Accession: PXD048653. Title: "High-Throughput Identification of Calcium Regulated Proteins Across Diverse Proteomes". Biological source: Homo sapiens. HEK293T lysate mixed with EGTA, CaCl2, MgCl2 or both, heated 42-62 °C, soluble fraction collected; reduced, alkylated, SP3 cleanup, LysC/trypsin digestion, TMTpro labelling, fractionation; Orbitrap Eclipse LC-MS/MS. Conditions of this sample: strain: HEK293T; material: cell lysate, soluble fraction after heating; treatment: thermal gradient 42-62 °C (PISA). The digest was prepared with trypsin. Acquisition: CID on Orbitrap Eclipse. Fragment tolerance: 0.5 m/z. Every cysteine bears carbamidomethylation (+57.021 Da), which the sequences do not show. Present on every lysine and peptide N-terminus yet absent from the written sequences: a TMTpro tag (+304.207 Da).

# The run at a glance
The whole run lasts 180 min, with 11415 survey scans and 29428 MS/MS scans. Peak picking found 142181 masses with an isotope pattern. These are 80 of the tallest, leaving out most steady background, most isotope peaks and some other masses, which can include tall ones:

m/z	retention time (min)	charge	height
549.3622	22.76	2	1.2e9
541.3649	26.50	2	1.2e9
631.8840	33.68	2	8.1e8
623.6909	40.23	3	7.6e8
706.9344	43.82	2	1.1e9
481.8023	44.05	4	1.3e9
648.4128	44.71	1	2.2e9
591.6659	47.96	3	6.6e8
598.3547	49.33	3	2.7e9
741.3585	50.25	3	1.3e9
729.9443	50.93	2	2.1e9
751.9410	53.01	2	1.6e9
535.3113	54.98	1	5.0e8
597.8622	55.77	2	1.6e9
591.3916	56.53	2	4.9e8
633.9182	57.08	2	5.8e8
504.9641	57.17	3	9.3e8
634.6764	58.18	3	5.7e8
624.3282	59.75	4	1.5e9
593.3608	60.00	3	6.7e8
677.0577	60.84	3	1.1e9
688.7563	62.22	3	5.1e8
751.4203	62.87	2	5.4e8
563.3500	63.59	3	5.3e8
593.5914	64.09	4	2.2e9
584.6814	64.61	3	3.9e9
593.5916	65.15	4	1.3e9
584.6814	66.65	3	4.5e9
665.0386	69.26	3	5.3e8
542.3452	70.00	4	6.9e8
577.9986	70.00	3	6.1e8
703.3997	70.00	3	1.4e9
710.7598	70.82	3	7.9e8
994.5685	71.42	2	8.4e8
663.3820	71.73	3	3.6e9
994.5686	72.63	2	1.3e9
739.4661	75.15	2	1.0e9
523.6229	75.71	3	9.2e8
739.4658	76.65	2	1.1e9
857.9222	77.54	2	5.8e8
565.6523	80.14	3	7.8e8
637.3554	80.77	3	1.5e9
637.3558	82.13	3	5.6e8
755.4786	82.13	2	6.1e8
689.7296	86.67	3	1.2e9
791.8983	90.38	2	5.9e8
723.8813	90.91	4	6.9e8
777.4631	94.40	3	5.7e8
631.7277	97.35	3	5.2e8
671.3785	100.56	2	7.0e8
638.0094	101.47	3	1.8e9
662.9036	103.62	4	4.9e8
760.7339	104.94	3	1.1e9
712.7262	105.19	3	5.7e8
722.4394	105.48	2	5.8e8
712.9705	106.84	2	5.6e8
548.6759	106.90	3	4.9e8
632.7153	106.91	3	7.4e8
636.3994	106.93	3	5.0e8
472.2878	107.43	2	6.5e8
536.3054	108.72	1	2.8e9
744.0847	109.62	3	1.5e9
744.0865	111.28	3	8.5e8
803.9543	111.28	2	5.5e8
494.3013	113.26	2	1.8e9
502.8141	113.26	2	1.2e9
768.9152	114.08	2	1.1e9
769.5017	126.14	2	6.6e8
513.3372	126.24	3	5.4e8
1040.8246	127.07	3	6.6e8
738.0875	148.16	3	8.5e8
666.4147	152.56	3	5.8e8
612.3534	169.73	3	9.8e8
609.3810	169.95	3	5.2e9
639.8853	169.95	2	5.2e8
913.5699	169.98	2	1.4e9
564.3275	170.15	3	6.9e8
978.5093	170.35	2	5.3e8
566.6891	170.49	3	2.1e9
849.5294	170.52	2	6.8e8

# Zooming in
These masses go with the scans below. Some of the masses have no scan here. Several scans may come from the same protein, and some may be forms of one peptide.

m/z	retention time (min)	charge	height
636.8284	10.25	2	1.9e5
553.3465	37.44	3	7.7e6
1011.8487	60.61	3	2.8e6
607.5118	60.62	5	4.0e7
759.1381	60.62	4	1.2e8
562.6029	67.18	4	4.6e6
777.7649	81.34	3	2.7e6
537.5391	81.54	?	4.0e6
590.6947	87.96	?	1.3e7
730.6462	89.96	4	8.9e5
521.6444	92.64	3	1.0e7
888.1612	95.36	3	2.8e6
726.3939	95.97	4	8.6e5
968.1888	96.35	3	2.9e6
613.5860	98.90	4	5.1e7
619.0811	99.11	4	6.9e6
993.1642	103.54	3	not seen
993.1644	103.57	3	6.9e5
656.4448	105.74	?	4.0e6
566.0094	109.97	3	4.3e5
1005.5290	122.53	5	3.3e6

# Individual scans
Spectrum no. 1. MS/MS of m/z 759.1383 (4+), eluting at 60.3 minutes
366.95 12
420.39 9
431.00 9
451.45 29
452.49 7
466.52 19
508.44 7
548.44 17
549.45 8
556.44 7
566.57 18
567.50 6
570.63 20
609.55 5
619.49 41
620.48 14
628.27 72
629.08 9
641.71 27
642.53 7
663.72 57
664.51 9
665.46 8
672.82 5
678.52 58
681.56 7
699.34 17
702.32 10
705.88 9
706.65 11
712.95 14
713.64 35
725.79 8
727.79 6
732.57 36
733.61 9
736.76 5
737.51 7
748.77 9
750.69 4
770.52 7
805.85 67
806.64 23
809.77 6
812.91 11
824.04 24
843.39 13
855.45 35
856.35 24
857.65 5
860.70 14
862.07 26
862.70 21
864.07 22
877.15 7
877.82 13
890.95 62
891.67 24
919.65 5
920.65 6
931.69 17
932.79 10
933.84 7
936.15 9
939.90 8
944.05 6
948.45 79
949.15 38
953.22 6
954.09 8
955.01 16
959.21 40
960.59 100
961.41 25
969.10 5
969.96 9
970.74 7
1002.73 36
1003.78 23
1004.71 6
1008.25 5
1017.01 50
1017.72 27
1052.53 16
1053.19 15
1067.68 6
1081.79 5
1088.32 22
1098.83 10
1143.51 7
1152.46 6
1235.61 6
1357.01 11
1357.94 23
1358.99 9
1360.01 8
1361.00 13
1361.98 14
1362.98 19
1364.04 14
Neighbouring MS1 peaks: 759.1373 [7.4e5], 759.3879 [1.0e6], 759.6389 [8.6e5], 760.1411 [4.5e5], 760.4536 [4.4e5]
First choice: NEAIQAAHDAVAQEGQCRVDDK (0.99)
Source protein: Ubiquitin carboxyl-terminal hydrolase isozyme L1 (UCHL1, P09936)
Peaks accounted for:
960.59 → b(16)-18(2+)
948.45 → y(14)(2+)
628.27 → b(9)(2+)
805.85 → y(11)(2+)
890.95 → y(13)(2+)
663.72 → b(10)(2+)
619.49 → b(3)
1002.73 → b(7)
732.57 → b(4)
451.45 → y(1)
641.71 → y(8)(2+)
862.07 → b(21)(3+)
1003.78 → b(7)+i
570.63 → b(8)(2+) or y(12)(3+)
566.57 → y(2)
548.44 → b(2)
931.69 → b(6)
620.48 → b(3)+i
712.95 → b(11)(2+)
860.70 → b(5)
812.91 → b(13)(2+)
932.79 → b(6)+i
969.96 → b(16)(2+)
748.77 → b(12)(2+)
733.61 → b(4)+i
549.45 → b(2)+i
452.49 → y(1)+i
877.15 → b(14)(2+)
681.56 → y(3)
567.50 → y(2)+i
919.65 → y(5)-17

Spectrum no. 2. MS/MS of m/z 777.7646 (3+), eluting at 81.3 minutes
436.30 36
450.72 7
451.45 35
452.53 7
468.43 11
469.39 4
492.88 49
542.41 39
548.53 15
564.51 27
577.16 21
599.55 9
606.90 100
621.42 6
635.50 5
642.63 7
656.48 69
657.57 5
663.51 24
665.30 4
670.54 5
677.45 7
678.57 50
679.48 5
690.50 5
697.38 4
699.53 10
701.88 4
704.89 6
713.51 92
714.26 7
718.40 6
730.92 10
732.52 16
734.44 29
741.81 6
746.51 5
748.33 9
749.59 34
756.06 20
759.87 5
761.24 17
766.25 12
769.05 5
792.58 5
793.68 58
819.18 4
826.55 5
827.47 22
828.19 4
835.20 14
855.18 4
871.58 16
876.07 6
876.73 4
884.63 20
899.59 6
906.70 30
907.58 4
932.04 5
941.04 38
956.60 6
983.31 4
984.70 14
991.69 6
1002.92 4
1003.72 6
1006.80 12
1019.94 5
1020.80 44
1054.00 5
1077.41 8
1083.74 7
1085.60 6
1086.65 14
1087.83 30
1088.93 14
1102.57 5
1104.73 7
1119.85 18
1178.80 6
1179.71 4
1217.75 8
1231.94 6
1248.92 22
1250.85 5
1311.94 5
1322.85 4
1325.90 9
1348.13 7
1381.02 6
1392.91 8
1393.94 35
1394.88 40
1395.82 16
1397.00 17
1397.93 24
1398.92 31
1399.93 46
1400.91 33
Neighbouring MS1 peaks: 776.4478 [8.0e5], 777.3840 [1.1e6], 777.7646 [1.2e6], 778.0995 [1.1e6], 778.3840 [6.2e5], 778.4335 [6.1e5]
First choice: ENDAHLVEVNLN[Deamidated]NIK (0.90) / ENDAHLVEVNLNN[Deamidated]IK (0.05)
The peaks do not settle the modification site.
Source protein: Tropomodulin-3 (TMOD3, Q9NYL9)
Peaks accounted for (first sequence):
606.90 → b(8)(2+)
713.51 → b(10)(2+)
656.48 → b(9)(2+)
793.68 → y(4)
678.57 → y(3)
492.88 → b(6)(2+)
1020.80 → y(6)
542.41 → b(7)(2+)
941.04 → b(14)(2+)
436.30 → b(5)(2+)
451.45 → y(1)
906.70 → y(5)
734.44 → b(4)
564.51 → y(2)
663.51 → b(3)
1248.92 → y(8)
827.47 → b(12)(2+)
884.63 → b(13)(2+)
1119.85 → y(7)
761.24 → b(11)-18(2+)
871.58 → b(5)
548.53 → b(2)
984.70 → b(6)
835.20 → y(12)(2+)
730.92 → y(10)(2+)
1083.74 → b(7)
452.53 → y(1)+i
1003.72 → y(6)-17
635.50 → a(3)
1311.94 → b(9)
679.48 → y(3)+i
907.58 → y(5)+i

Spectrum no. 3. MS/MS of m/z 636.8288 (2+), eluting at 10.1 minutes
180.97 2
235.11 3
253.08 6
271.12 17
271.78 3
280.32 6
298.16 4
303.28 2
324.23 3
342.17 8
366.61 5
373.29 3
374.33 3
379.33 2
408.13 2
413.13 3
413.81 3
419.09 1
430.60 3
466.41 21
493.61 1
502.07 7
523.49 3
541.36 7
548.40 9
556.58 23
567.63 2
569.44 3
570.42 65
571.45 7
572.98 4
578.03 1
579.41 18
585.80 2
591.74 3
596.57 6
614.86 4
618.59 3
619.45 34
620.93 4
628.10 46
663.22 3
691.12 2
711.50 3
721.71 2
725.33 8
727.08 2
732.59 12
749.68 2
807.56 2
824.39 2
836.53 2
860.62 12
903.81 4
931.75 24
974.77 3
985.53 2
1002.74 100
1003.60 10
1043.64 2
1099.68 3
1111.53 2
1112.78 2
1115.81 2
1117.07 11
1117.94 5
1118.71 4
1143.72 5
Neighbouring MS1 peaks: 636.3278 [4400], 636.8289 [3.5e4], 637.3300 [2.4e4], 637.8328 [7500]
Relative to scan 1, this peptide measures about 1760.88 Da lighter. Shared peaks include scan 1's b(2), b(3), b(4), b(5), b(6) and b(7).
First choice: NEAIQAAHD (0.99)
Source protein: Ubiquitin carboxyl-terminal hydrolase isozyme L1 (UCHL1, P09936)
Peaks accounted for:
1002.74 → b(7)
570.42 → b(8)(2+)
628.10 → prec-18(2+)
619.45 → b(3)
931.75 → b(6)
271.12 → y(2)
732.59 → b(4)
860.62 → b(5)
1003.60 → b(7)+i
548.40 → b(2)
342.17 → y(3)
725.33 → y(7)
541.36 → y(5)
324.23 → y(3)-18
836.53 → y(8)-18

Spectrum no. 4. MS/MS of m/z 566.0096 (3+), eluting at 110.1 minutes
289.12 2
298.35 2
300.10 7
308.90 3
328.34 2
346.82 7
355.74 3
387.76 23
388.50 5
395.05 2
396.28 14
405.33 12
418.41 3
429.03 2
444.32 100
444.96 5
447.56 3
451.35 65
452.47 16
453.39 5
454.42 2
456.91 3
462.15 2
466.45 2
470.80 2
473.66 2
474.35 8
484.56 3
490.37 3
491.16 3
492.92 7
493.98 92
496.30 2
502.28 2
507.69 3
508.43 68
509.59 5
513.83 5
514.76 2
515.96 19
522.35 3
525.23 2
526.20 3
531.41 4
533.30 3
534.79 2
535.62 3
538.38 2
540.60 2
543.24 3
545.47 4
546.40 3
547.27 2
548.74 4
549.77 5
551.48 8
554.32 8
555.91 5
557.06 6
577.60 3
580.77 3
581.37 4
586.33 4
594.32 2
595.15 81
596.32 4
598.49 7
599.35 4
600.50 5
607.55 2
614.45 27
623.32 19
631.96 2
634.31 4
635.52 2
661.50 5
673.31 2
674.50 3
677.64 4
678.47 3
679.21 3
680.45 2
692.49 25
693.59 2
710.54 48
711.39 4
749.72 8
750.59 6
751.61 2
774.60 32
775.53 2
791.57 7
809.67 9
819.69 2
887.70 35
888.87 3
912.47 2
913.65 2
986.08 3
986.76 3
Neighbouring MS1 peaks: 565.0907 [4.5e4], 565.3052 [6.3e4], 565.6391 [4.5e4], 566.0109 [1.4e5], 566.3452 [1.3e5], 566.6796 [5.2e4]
First choice: IQDLLVDSGK (0.99)
Source protein: Tumor necrosis factor receptor superfamily member 10A (TNFRSF10A, O00220)
Peaks accounted for:
444.32 → b(5)(2+)
493.98 → b(6)(2+)
595.15 → b(8)(2+)
508.43 → y(2)
451.35 → y(1)
710.54 → y(4)
887.70 → b(5)
774.60 → b(4)
614.45 → b(9)-18(2+)
692.49 → y(4)-18
387.76 → b(4)(2+)
623.32 → b(9)(2+)
452.47 → y(1)+i
396.28 → y(5)-18(2+)
405.33 → y(5)(2+)
809.67 → y(5)
551.48 → b(7)(2+)
661.50 → b(3)
509.59 → y(2)+i
711.39 → y(4)+i
418.41 → b(1)
888.87 → b(5)+i
986.76 → b(6)
775.53 → b(4)+i
693.59 → y(4)-18+i

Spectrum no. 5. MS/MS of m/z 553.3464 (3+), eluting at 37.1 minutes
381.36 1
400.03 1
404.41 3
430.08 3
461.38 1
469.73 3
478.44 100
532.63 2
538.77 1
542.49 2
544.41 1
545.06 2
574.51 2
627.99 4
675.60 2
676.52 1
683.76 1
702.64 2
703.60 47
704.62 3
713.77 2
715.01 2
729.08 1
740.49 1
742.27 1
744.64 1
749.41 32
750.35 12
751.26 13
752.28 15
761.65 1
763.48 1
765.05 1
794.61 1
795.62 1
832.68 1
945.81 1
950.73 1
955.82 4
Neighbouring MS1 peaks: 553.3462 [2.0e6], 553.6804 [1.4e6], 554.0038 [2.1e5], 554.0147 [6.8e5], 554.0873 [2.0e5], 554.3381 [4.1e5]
First choice: VGLEPPPGKR (0.99)
Source protein: Cancer-related nucleoside-triphosphatase (NTPCR, Q9BSD7)
Peaks accounted for:
478.44 → y(6)(2+)
703.60 → b(4)
627.99 → y(9)(2+)
955.82 → y(6)
404.41 → b(1)
430.08 → y(5)(2+)
704.62 → b(4)+i
574.51 → b(3)
675.60 → a(4)

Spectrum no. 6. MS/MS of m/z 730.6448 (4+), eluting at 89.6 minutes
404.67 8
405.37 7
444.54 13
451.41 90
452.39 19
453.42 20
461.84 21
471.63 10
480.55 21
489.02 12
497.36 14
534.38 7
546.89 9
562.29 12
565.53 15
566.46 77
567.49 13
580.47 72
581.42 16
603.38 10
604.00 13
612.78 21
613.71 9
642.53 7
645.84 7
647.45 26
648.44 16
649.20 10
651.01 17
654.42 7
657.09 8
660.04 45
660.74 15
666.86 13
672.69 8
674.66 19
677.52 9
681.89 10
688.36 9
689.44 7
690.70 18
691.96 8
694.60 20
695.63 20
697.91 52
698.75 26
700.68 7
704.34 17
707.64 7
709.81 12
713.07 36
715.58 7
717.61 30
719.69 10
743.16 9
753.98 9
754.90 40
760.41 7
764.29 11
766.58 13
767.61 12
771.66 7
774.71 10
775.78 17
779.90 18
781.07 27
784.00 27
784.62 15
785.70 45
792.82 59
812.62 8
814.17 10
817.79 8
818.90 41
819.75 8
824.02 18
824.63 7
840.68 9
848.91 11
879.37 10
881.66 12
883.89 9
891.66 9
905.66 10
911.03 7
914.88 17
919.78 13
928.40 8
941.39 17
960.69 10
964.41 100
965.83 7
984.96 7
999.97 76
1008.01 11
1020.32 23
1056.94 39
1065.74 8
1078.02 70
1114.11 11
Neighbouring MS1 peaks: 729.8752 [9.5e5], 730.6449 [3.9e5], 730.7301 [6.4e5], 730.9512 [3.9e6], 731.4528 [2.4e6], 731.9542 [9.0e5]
First choice: QTIGNSCGTIGLIHAVANNQDK (0.99)
Source protein: Ubiquitin carboxyl-terminal hydrolase isozyme L1 (UCHL1, P09936)
Peaks accounted for:
964.41 → b(16)(2+)
451.41 → y(1)
566.46 → y(2)
999.97 → b(17)(2+)
792.82 → y(12)(2+)
1056.94 → b(18)(2+)
647.45 → b(3)
694.60 → y(3)
452.39 → y(1)+i
914.88 → b(15)(2+)
567.49 → y(2)+i
764.29 → y(11)(2+)
905.66 → b(6) or b(15)-18(2+)
677.52 → y(3)-17
753.98 → b(12)(2+)
928.40 → y(15)(2+)
1065.74 → b(7)
534.38 → b(2)
707.64 → y(10)(2+)
405.37 → a(1)

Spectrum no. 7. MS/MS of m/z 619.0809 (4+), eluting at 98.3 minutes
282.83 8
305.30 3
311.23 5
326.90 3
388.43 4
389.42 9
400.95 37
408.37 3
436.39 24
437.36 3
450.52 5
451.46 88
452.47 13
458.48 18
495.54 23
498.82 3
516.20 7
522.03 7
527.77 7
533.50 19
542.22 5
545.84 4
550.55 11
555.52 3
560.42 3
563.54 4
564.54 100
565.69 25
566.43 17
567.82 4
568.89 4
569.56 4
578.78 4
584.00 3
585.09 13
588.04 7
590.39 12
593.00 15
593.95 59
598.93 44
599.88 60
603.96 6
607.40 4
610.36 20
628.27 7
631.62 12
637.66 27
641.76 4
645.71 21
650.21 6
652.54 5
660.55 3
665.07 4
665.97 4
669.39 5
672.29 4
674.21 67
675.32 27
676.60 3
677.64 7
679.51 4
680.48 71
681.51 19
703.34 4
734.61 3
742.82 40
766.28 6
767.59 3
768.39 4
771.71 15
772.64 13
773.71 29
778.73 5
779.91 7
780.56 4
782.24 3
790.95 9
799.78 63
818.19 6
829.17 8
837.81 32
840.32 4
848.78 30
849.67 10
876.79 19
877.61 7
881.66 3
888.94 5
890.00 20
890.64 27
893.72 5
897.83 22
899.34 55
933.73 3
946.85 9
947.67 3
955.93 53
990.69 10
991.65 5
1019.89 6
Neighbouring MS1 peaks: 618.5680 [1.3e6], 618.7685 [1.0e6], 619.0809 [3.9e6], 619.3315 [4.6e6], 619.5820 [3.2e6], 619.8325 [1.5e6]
First choice: MPFPVNHGASSEDTLLK, carrying a sodium ion in place of a proton (+21.982 Da) at an undetermined site (0.90)
Source protein: Ubiquitin carboxyl-terminal hydrolase isozyme L1 (UCHL1, P09936)
Peaks accounted for:
564.54 → y(2)
451.46 → y(1)
680.48 → b(3)
674.21 → y(10)(2+)
799.78 → y(12)(2+)
899.34 → b(14)(2+)
955.93 → b(15)(2+)
598.93 → y(14)(3+)
742.82 → y(11)(2+)
848.78 → b(13)(2+)
565.69 → y(2)+i
436.39 → b(1)
495.54 → y(11)(3+)
897.83 → y(14)(2+)
645.71 → y(9)(2+)
890.00 → b(14)-18(2+)
533.50 → b(2)
681.51 → b(3)+i
876.79 → b(5)
458.48 → y(5)(2+)
566.43 → y(7)(2+) or y(13)(3+)
593.00 → b(8)(2+)
452.47 → y(1)+i
990.69 → b(6)
677.64 → y(3)
877.61 → b(5)+i
991.65 → b(6)+i
652.54 → a(3)
778.73 → y(4)
437.36 → b(1)+i
408.37 → a(1)

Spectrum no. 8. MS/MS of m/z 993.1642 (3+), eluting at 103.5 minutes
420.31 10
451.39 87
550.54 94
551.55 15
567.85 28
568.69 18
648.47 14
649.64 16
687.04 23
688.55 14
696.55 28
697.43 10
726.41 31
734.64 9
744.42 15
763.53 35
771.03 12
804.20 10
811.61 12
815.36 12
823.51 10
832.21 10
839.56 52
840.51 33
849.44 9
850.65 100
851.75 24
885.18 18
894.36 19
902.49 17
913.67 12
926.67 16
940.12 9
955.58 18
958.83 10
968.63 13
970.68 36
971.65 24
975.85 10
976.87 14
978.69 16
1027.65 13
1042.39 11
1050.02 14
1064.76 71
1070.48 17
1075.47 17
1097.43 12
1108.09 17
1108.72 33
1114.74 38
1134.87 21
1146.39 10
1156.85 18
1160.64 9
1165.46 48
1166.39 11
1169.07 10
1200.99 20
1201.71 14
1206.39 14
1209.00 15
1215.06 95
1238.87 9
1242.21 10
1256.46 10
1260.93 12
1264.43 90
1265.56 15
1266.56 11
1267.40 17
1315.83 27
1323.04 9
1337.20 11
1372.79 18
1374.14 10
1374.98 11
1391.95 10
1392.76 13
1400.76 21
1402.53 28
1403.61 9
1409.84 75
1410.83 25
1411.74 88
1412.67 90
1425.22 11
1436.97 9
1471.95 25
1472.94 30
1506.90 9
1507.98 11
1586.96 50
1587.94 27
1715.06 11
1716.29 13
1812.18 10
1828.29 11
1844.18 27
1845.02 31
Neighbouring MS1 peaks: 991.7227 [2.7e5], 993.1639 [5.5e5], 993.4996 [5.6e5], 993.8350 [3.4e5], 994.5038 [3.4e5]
First choice: FCNIMGSSNGVDQEHFSNVVK (0.99)
Source protein: Tropomodulin-3 (TMOD3, Q9NYL9)
Peaks accounted for:
850.65 → y(5)
550.54 → y(2)
1264.43 → b(20)(2+)
451.39 → y(1)
1064.76 → b(16)(2+)
839.56 → b(4)
1586.96 → b(12)
1165.46 → b(18)(2+)
1114.74 → b(7)
970.68 → b(5)
763.53 → y(4)
840.51 → b(4)+i
726.41 → b(3)
696.55 → y(9)(2+)
1587.94 → b(12)+i
1315.83 → b(9)
1471.95 → b(11)
851.75 → y(5)+i
971.65 → b(5)+i
687.04 → b(10)(2+)
1134.87 → y(7)
1372.79 → b(10)
1108.09 → b(17)(2+)
1070.48 → y(17)(2+)
649.64 → y(3)
551.55 → y(2)+i
1201.71 → b(8)
1027.65 → b(6)
913.67 → b(14)-18(2+)
1715.06 → b(13)
1391.95 → y(9)
832.21 → y(12)(2+)
1506.90 → y(10)

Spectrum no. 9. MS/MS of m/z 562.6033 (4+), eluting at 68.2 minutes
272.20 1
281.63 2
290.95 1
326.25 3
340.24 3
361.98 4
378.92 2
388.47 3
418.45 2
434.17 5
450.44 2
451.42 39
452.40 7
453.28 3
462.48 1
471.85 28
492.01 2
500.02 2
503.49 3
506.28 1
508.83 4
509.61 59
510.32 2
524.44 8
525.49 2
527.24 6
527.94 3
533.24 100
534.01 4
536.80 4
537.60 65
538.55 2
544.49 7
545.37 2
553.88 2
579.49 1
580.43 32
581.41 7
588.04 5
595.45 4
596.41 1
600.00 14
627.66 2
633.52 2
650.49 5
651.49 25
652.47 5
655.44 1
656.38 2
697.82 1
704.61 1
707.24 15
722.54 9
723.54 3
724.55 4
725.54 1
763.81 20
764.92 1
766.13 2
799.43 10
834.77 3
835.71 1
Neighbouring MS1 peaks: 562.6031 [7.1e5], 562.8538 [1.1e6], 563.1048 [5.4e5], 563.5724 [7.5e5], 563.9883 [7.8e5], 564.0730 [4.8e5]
First choice: APAPKPELIAAEK (0.99)
Source protein: CD2-associated protein (CD2AP, Q9Y5K6)
Peaks accounted for:
537.60 → b(5)(2+)
451.42 → y(1)
580.43 → y(2)
651.49 → y(3)
763.81 → b(9)(2+)
707.24 → b(8)(2+)
799.43 → b(10)(2+)
722.54 → y(4)
452.40 → y(1)+i
544.49 → b(3)
581.41 → y(2)+i
652.47 → y(3)+i
588.04 → y(8)(2+)
650.49 → b(7)(2+)
723.54 → y(4)+i
834.77 → b(11)(2+)
326.25 → y(3)(2+)
633.52 → y(3)-18
545.37 → b(3)+i

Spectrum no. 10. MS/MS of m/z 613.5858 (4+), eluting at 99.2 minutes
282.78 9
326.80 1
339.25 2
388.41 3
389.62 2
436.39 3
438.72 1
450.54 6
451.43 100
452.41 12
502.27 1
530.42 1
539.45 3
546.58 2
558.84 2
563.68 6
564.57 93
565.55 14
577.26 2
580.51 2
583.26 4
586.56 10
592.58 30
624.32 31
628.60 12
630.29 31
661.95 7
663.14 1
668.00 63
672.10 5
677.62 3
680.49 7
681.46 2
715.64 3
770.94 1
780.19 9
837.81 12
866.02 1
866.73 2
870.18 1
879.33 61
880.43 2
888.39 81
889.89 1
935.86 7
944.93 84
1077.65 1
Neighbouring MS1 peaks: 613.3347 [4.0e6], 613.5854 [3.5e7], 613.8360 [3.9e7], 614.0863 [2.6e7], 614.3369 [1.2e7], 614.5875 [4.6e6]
Relative to scan 7, this peptide measures about 21.98 Da lighter. Recurring here: scan 7's b(1), b(3), y(1), y(2) and y(3). Moved by the same mass, divided by the ion's charge: that scan's b(14)(2+) to 888.39, b(15)(2+) to 944.93.
First choice: MPFPVNHGASSEDTLLK (0.99)
Source protein: Ubiquitin carboxyl-terminal hydrolase isozyme L1 (UCHL1, P09936)
Peaks accounted for:
451.43 → y(1)
564.57 → y(2)
944.93 → b(15)(2+)
888.39 → b(14)(2+)
565.55 → y(2)+i
837.81 → b(13)(2+) or y(13)(2+)
452.41 → y(1)+i
628.60 → b(9)(2+)
282.78 → y(2)(2+)
780.19 → b(12)(2+)
680.49 → b(3)
672.10 → b(10)(2+)
677.62 → y(3)
715.64 → b(11)(2+)
436.39 → b(1)
681.46 → b(3)+i

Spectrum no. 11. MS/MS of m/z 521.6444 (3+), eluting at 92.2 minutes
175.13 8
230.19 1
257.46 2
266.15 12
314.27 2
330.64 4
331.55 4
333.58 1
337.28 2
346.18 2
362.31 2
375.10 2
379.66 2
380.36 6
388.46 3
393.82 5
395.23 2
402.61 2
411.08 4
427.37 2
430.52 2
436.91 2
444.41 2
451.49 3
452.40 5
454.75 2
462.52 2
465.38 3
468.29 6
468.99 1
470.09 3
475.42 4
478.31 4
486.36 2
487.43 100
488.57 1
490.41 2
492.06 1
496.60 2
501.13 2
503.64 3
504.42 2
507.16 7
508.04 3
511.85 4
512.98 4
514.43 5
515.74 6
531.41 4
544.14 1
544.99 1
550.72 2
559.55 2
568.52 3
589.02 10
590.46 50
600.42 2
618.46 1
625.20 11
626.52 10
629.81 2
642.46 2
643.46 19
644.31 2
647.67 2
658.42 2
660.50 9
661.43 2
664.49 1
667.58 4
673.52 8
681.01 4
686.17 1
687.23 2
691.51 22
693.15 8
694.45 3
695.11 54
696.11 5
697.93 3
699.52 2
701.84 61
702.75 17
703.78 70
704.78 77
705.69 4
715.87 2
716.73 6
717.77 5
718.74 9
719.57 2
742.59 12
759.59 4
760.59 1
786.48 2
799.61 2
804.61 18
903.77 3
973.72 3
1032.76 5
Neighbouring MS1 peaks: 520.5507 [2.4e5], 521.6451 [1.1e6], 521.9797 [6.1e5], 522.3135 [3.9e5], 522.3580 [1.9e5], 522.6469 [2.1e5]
First choice: GLDTLVESIRR (0.99)
Source protein: B-cell lymphoma/leukemia 10 (BCL10, O95999)
Peaks accounted for:
487.43 → y(8)(2+)
695.11 → b(10)(2+)
590.46 → b(3)
691.51 → b(4)
643.46 → y(5)-17
804.61 → b(5)
742.59 → y(6)-17
266.15 → y(4)(2+)
660.50 → y(5)
673.52 → b(4)-18
175.13 → y(1)
380.36 → y(6)(2+)
1032.76 → b(7)
452.40 → b(6)(2+)
514.43 → y(4)-17
531.41 → y(4)
759.59 → y(6)
475.42 → b(2)
903.77 → b(6)
973.72 → y(8)
661.43 → y(5)+i
427.37 → y(3)-17
436.91 → y(7)(2+)
644.31 → y(5)-17+i
760.59 → y(6)+i

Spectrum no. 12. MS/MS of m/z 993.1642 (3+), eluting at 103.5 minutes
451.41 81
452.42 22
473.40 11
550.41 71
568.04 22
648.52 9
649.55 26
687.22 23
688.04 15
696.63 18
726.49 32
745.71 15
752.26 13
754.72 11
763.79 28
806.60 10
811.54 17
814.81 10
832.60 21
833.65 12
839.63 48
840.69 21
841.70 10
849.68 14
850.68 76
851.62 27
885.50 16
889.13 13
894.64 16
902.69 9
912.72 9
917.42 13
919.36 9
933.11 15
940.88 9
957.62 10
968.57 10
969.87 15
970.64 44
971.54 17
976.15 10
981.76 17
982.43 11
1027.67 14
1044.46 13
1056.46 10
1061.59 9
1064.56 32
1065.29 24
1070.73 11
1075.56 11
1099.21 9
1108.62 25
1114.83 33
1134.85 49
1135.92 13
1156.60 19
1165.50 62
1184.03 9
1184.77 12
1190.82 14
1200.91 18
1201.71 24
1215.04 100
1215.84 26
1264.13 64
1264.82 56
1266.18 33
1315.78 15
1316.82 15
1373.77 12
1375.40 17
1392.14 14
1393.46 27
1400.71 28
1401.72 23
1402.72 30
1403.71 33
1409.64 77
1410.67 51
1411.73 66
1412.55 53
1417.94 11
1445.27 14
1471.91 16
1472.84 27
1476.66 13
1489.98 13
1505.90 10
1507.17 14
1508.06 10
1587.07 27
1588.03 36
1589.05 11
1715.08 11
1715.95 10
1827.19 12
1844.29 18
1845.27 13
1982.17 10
Same precursor as scan 8 and at about the same time. Shared peaks include scan 8's b(18)(2+), y(1), y(2), y(3), y(4), y(5), y(7) and y(9)(2+).
First choice: FCNIMGSSNGVDQEHFSNVVK (0.99)
Source protein: Tropomodulin-3 (TMOD3, Q9NYL9)
Peaks accounted for:
1215.04 → b(19)(2+)
451.41 → y(1)
850.68 → y(5)
550.41 → y(2)
1165.50 → b(18)(2+)
1134.85 → y(7)
839.63 → b(4)
970.64 → b(5)
1114.83 → b(7)
726.49 → b(3)
1064.56 → b(16)(2+)
763.79 → y(4)
851.62 → y(5)+i
1587.07 → b(12)
649.55 → y(3)
1201.71 → b(8)
687.22 → b(10)(2+)
568.04 → y(7)(2+)
840.69 → b(4)+i
696.63 → y(9)(2+)
971.54 → b(5)+i
1471.91 → b(11)
1315.78 → b(9)
1316.82 → b(9)+i
1027.67 → b(6)
1135.92 → y(7)+i
889.13 → y(13)(2+)
1184.77 → b(8)-17
1715.08 → b(13)
1715.95 → b(13)+i
976.15 → y(15)(2+)
1184.03 → y(19)(2+)
1099.21 → b(17)-18(2+)

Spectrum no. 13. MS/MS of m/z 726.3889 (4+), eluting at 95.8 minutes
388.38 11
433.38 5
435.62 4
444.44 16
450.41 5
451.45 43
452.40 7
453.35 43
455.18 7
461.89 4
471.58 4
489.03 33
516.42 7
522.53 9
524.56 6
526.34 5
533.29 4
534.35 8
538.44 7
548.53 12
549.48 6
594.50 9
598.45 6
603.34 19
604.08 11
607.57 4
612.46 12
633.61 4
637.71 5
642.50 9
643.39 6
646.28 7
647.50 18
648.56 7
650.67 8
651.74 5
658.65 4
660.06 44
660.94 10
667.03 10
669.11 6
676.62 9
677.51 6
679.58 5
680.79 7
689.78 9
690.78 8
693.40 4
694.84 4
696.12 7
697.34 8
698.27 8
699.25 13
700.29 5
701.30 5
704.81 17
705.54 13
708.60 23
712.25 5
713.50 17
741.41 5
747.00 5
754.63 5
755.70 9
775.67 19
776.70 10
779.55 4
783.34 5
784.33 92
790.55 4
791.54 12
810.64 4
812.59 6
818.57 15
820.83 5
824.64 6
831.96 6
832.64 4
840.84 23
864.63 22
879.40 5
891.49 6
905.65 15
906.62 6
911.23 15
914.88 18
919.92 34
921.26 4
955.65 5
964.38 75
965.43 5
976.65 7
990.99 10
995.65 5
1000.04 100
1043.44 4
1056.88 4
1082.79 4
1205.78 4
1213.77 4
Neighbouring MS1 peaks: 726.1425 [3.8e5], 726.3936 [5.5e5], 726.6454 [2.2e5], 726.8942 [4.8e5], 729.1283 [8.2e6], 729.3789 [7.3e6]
First choice: QTIGNSCGTIGLIHAVANN[Ammonia-loss]QDK (0.35) / QTIGNSCGTIGLIHAVAN[Ammonia-loss]NQDK (0.25) / QTIGNSCGTIGLIHAVANNQ[Ammonia-loss]DK (0.15)
The peaks do not settle the modification site.
Source protein: Ubiquitin carboxyl-terminal hydrolase isozyme L1 (UCHL1, P09936), if the peptide is right
Peaks accounted for (first sequence):
784.33 → y(12)(2+)
964.38 → b(16)(2+)
451.45 → y(1)
453.35 → y(5)(2+) or b(6)(2+)
919.92 → y(15)(2+)
489.03 → y(6)(2+)
840.84 → y(13)(2+)
647.50 → b(3)
914.88 → b(15)(2+)
818.57 → b(5)
905.65 → b(6) or y(5)
699.25 → y(10)(2+)
548.53 → y(2)-18
612.46 → b(9)(2+)
791.54 → y(4)
667.03 → y(16)(3+)
642.50 → y(9)(2+)
594.50 → y(14)(3+)
755.70 → y(11)(2+)
534.35 → b(2)
976.65 → y(6)
452.40 → y(1)+i
648.56 → b(3)+i
516.42 → b(2)-18

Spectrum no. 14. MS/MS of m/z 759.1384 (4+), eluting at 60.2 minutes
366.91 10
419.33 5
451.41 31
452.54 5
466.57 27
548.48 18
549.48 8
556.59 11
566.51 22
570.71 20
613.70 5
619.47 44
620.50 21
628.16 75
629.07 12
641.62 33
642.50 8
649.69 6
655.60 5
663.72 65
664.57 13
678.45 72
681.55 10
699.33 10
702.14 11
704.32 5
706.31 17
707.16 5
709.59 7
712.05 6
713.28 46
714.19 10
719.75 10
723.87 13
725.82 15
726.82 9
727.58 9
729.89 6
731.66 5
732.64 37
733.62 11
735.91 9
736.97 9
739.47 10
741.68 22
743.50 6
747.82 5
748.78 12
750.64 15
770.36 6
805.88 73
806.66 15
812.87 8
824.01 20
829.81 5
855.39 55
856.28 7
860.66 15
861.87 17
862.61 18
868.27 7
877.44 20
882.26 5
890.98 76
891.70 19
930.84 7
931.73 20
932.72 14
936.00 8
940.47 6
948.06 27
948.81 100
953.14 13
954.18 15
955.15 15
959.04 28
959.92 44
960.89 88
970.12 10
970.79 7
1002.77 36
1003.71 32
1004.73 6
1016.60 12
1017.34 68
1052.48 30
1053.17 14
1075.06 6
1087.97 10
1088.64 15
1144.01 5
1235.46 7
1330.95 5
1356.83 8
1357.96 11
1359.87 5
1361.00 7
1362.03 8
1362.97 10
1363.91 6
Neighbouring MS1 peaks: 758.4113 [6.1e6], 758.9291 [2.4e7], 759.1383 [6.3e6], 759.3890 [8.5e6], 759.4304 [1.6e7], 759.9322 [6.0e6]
Same precursor as scan 1 and at about the same time. Shared peaks include scan 1's b(11)(2+), b(12)(2+), b(13)(2+), y(1), y(2), y(3), y(8)(2+) and y(14)(2+).
First choice: NEAIQAAHDAVAQEGQCRVDDK (0.99)
Source protein: Ubiquitin carboxyl-terminal hydrolase isozyme L1 (UCHL1, P09936)
Peaks accounted for:
628.16 → b(9)(2+)
805.88 → y(11)(2+) or y(19)(3+)
678.45 → y(15)(3+)
663.72 → b(10)(2+)
855.39 → y(12)(2+)
713.28 → b(11)(2+)
619.47 → b(3)
732.64 → b(4)
1002.77 → b(7)
641.62 → y(8)(2+)
451.41 → y(1)
1052.48 → y(16)(2+)
948.06 → y(14)(2+)
566.51 → y(2)
620.50 → b(3)+i
570.71 → b(8)(2+) or y(12)(3+)
931.73 → b(6)
548.48 → b(2)
860.66 → b(5)
725.82 → y(17)(3+)
932.72 → b(6)+i
748.78 → b(12)(2+)
1016.60 → y(15)(2+)
702.14 → y(16)(3+)
733.62 → b(4)+i
1087.97 → y(17)(2+)
681.55 → y(3)
812.87 → b(13)(2+)
452.54 → y(1)+i
419.33 → b(1)

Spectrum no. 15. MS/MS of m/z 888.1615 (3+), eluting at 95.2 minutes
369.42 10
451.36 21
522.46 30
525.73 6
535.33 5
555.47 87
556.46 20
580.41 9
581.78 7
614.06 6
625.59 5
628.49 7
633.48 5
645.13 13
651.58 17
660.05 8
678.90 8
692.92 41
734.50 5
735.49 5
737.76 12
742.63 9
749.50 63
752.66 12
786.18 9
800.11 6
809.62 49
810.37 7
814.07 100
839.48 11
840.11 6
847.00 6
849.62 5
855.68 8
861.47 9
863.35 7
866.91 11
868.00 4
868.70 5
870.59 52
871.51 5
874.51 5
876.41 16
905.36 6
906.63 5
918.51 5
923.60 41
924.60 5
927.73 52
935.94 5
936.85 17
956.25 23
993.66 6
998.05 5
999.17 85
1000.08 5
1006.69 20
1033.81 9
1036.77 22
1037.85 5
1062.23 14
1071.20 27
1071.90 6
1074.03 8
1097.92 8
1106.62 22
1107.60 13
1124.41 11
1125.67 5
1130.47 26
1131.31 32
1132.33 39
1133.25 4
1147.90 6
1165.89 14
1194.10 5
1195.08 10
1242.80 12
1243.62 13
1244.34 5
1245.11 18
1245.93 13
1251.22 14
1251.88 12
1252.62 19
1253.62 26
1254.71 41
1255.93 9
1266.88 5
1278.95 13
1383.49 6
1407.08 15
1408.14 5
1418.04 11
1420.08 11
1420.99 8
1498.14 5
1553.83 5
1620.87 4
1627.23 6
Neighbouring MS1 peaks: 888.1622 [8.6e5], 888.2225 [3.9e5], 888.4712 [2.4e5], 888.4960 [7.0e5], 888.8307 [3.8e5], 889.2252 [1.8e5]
First choice: KMSGGWELELNGTEAK (0.99)
Source protein: Complement component 1 Q subcomponent-binding protein, mitochondrial (C1QBP, Q07021)
Peaks accounted for:
814.07 → b(9)(2+)
749.50 → b(8)(2+)
927.73 → b(11)(2+) or a(3)
870.59 → b(10)(2+)
809.62 → y(5)
692.92 → b(7)(2+)
923.60 → y(6)
522.46 → y(2)
1071.20 → b(14)(2+)
956.25 → b(12)(2+)
1036.77 → y(7)
1106.62 → b(15)(2+)
451.36 → y(1)
1006.69 → b(13)(2+)
651.58 → y(3)
1062.23 → b(14)-18(2+)
1278.95 → y(9)
752.66 → y(4)
369.42 → b(1)(2+)
628.49 → b(6)(2+)
735.49 → y(4)-17
734.50 → y(4)-18
633.48 → y(3)-18
924.60 → y(6)+i
868.70 → b(2)
1037.85 → y(7)+i
906.63 → y(6)-17

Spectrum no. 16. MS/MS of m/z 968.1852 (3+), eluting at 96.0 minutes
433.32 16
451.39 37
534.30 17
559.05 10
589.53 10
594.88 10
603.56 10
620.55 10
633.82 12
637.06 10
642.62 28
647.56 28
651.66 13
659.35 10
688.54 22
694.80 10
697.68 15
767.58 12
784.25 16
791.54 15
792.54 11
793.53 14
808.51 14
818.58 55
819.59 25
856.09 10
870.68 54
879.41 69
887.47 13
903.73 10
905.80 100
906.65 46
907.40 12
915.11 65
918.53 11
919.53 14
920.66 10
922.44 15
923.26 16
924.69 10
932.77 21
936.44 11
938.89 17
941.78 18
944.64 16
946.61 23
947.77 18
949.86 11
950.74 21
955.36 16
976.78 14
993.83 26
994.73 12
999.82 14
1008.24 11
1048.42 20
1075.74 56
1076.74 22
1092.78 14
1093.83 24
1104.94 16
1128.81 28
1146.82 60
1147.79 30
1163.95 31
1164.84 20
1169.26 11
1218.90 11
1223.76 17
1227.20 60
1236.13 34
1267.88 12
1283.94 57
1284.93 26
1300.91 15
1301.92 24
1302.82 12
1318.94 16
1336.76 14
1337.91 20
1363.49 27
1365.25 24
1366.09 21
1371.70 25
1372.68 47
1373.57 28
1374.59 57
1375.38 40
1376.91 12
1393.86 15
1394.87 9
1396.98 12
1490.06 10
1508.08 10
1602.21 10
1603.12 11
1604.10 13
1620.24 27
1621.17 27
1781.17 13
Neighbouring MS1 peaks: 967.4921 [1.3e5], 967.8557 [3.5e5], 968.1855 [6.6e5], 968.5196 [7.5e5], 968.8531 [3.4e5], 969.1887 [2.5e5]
First choice: not identified

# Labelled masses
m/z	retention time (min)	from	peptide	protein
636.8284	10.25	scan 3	NEAIQAAHD	UCHL1
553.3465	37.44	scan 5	VGLEPPPGKR	NTPCR
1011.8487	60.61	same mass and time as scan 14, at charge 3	NEAIQAAHDAVAQEGQCRVDDK	UCHL1
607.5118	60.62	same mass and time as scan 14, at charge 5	NEAIQAAHDAVAQEGQCRVDDK	UCHL1
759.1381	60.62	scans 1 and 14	NEAIQAAHDAVAQEGQCRVDDK	UCHL1
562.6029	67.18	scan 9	APAPKPELIAAEK	CD2AP
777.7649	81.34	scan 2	ENDAHLVEVNLN[Deamidated]NIK (site uncertain)	TMOD3
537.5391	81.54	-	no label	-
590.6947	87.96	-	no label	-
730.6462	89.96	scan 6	QTIGNSCGTIGLIHAVANNQDK	UCHL1
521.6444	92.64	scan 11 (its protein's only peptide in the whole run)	GLDTLVESIRR	BCL10 (rests on one peptide)
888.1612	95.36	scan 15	KMSGGWELELNGTEAK	C1QBP
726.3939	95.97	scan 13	QTIGNSCGTIGLIHAVANN[Ammonia-loss]QDK (only a guess)	UCHL1, if the peptide is right
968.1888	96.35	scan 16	no label	-
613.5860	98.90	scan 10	MPFPVNHGASSEDTLLK	UCHL1
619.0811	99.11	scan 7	MPFPVNHGASSEDTLLK, carrying a sodium ion in place of a proton (+21.982 Da) at an undetermined site	UCHL1
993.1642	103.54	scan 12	FCNIMGSSNGVDQEHFSNVVK	TMOD3
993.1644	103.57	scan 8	FCNIMGSSNGVDQEHFSNVVK	TMOD3
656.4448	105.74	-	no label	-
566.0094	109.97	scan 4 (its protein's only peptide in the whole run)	IQDLLVDSGK	TNFRSF10A (rests on one peptide)
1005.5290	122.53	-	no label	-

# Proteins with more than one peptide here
- Scans 1, 3, 6, 7, 10 and 14: 4 peptides of Ubiquitin carboxyl-terminal hydrolase isozyme L1 (UCHL1, P09936). These scans cover residues 84-105, 136-157 and 179-195 of its 223 residues. Scan 13 may belong here too.
- Scans 2, 8 and 12: 2 peptides of Tropomodulin-3 (TMOD3, Q9NYL9). These scans cover residues 149-169 and 195-209 of its 352 residues.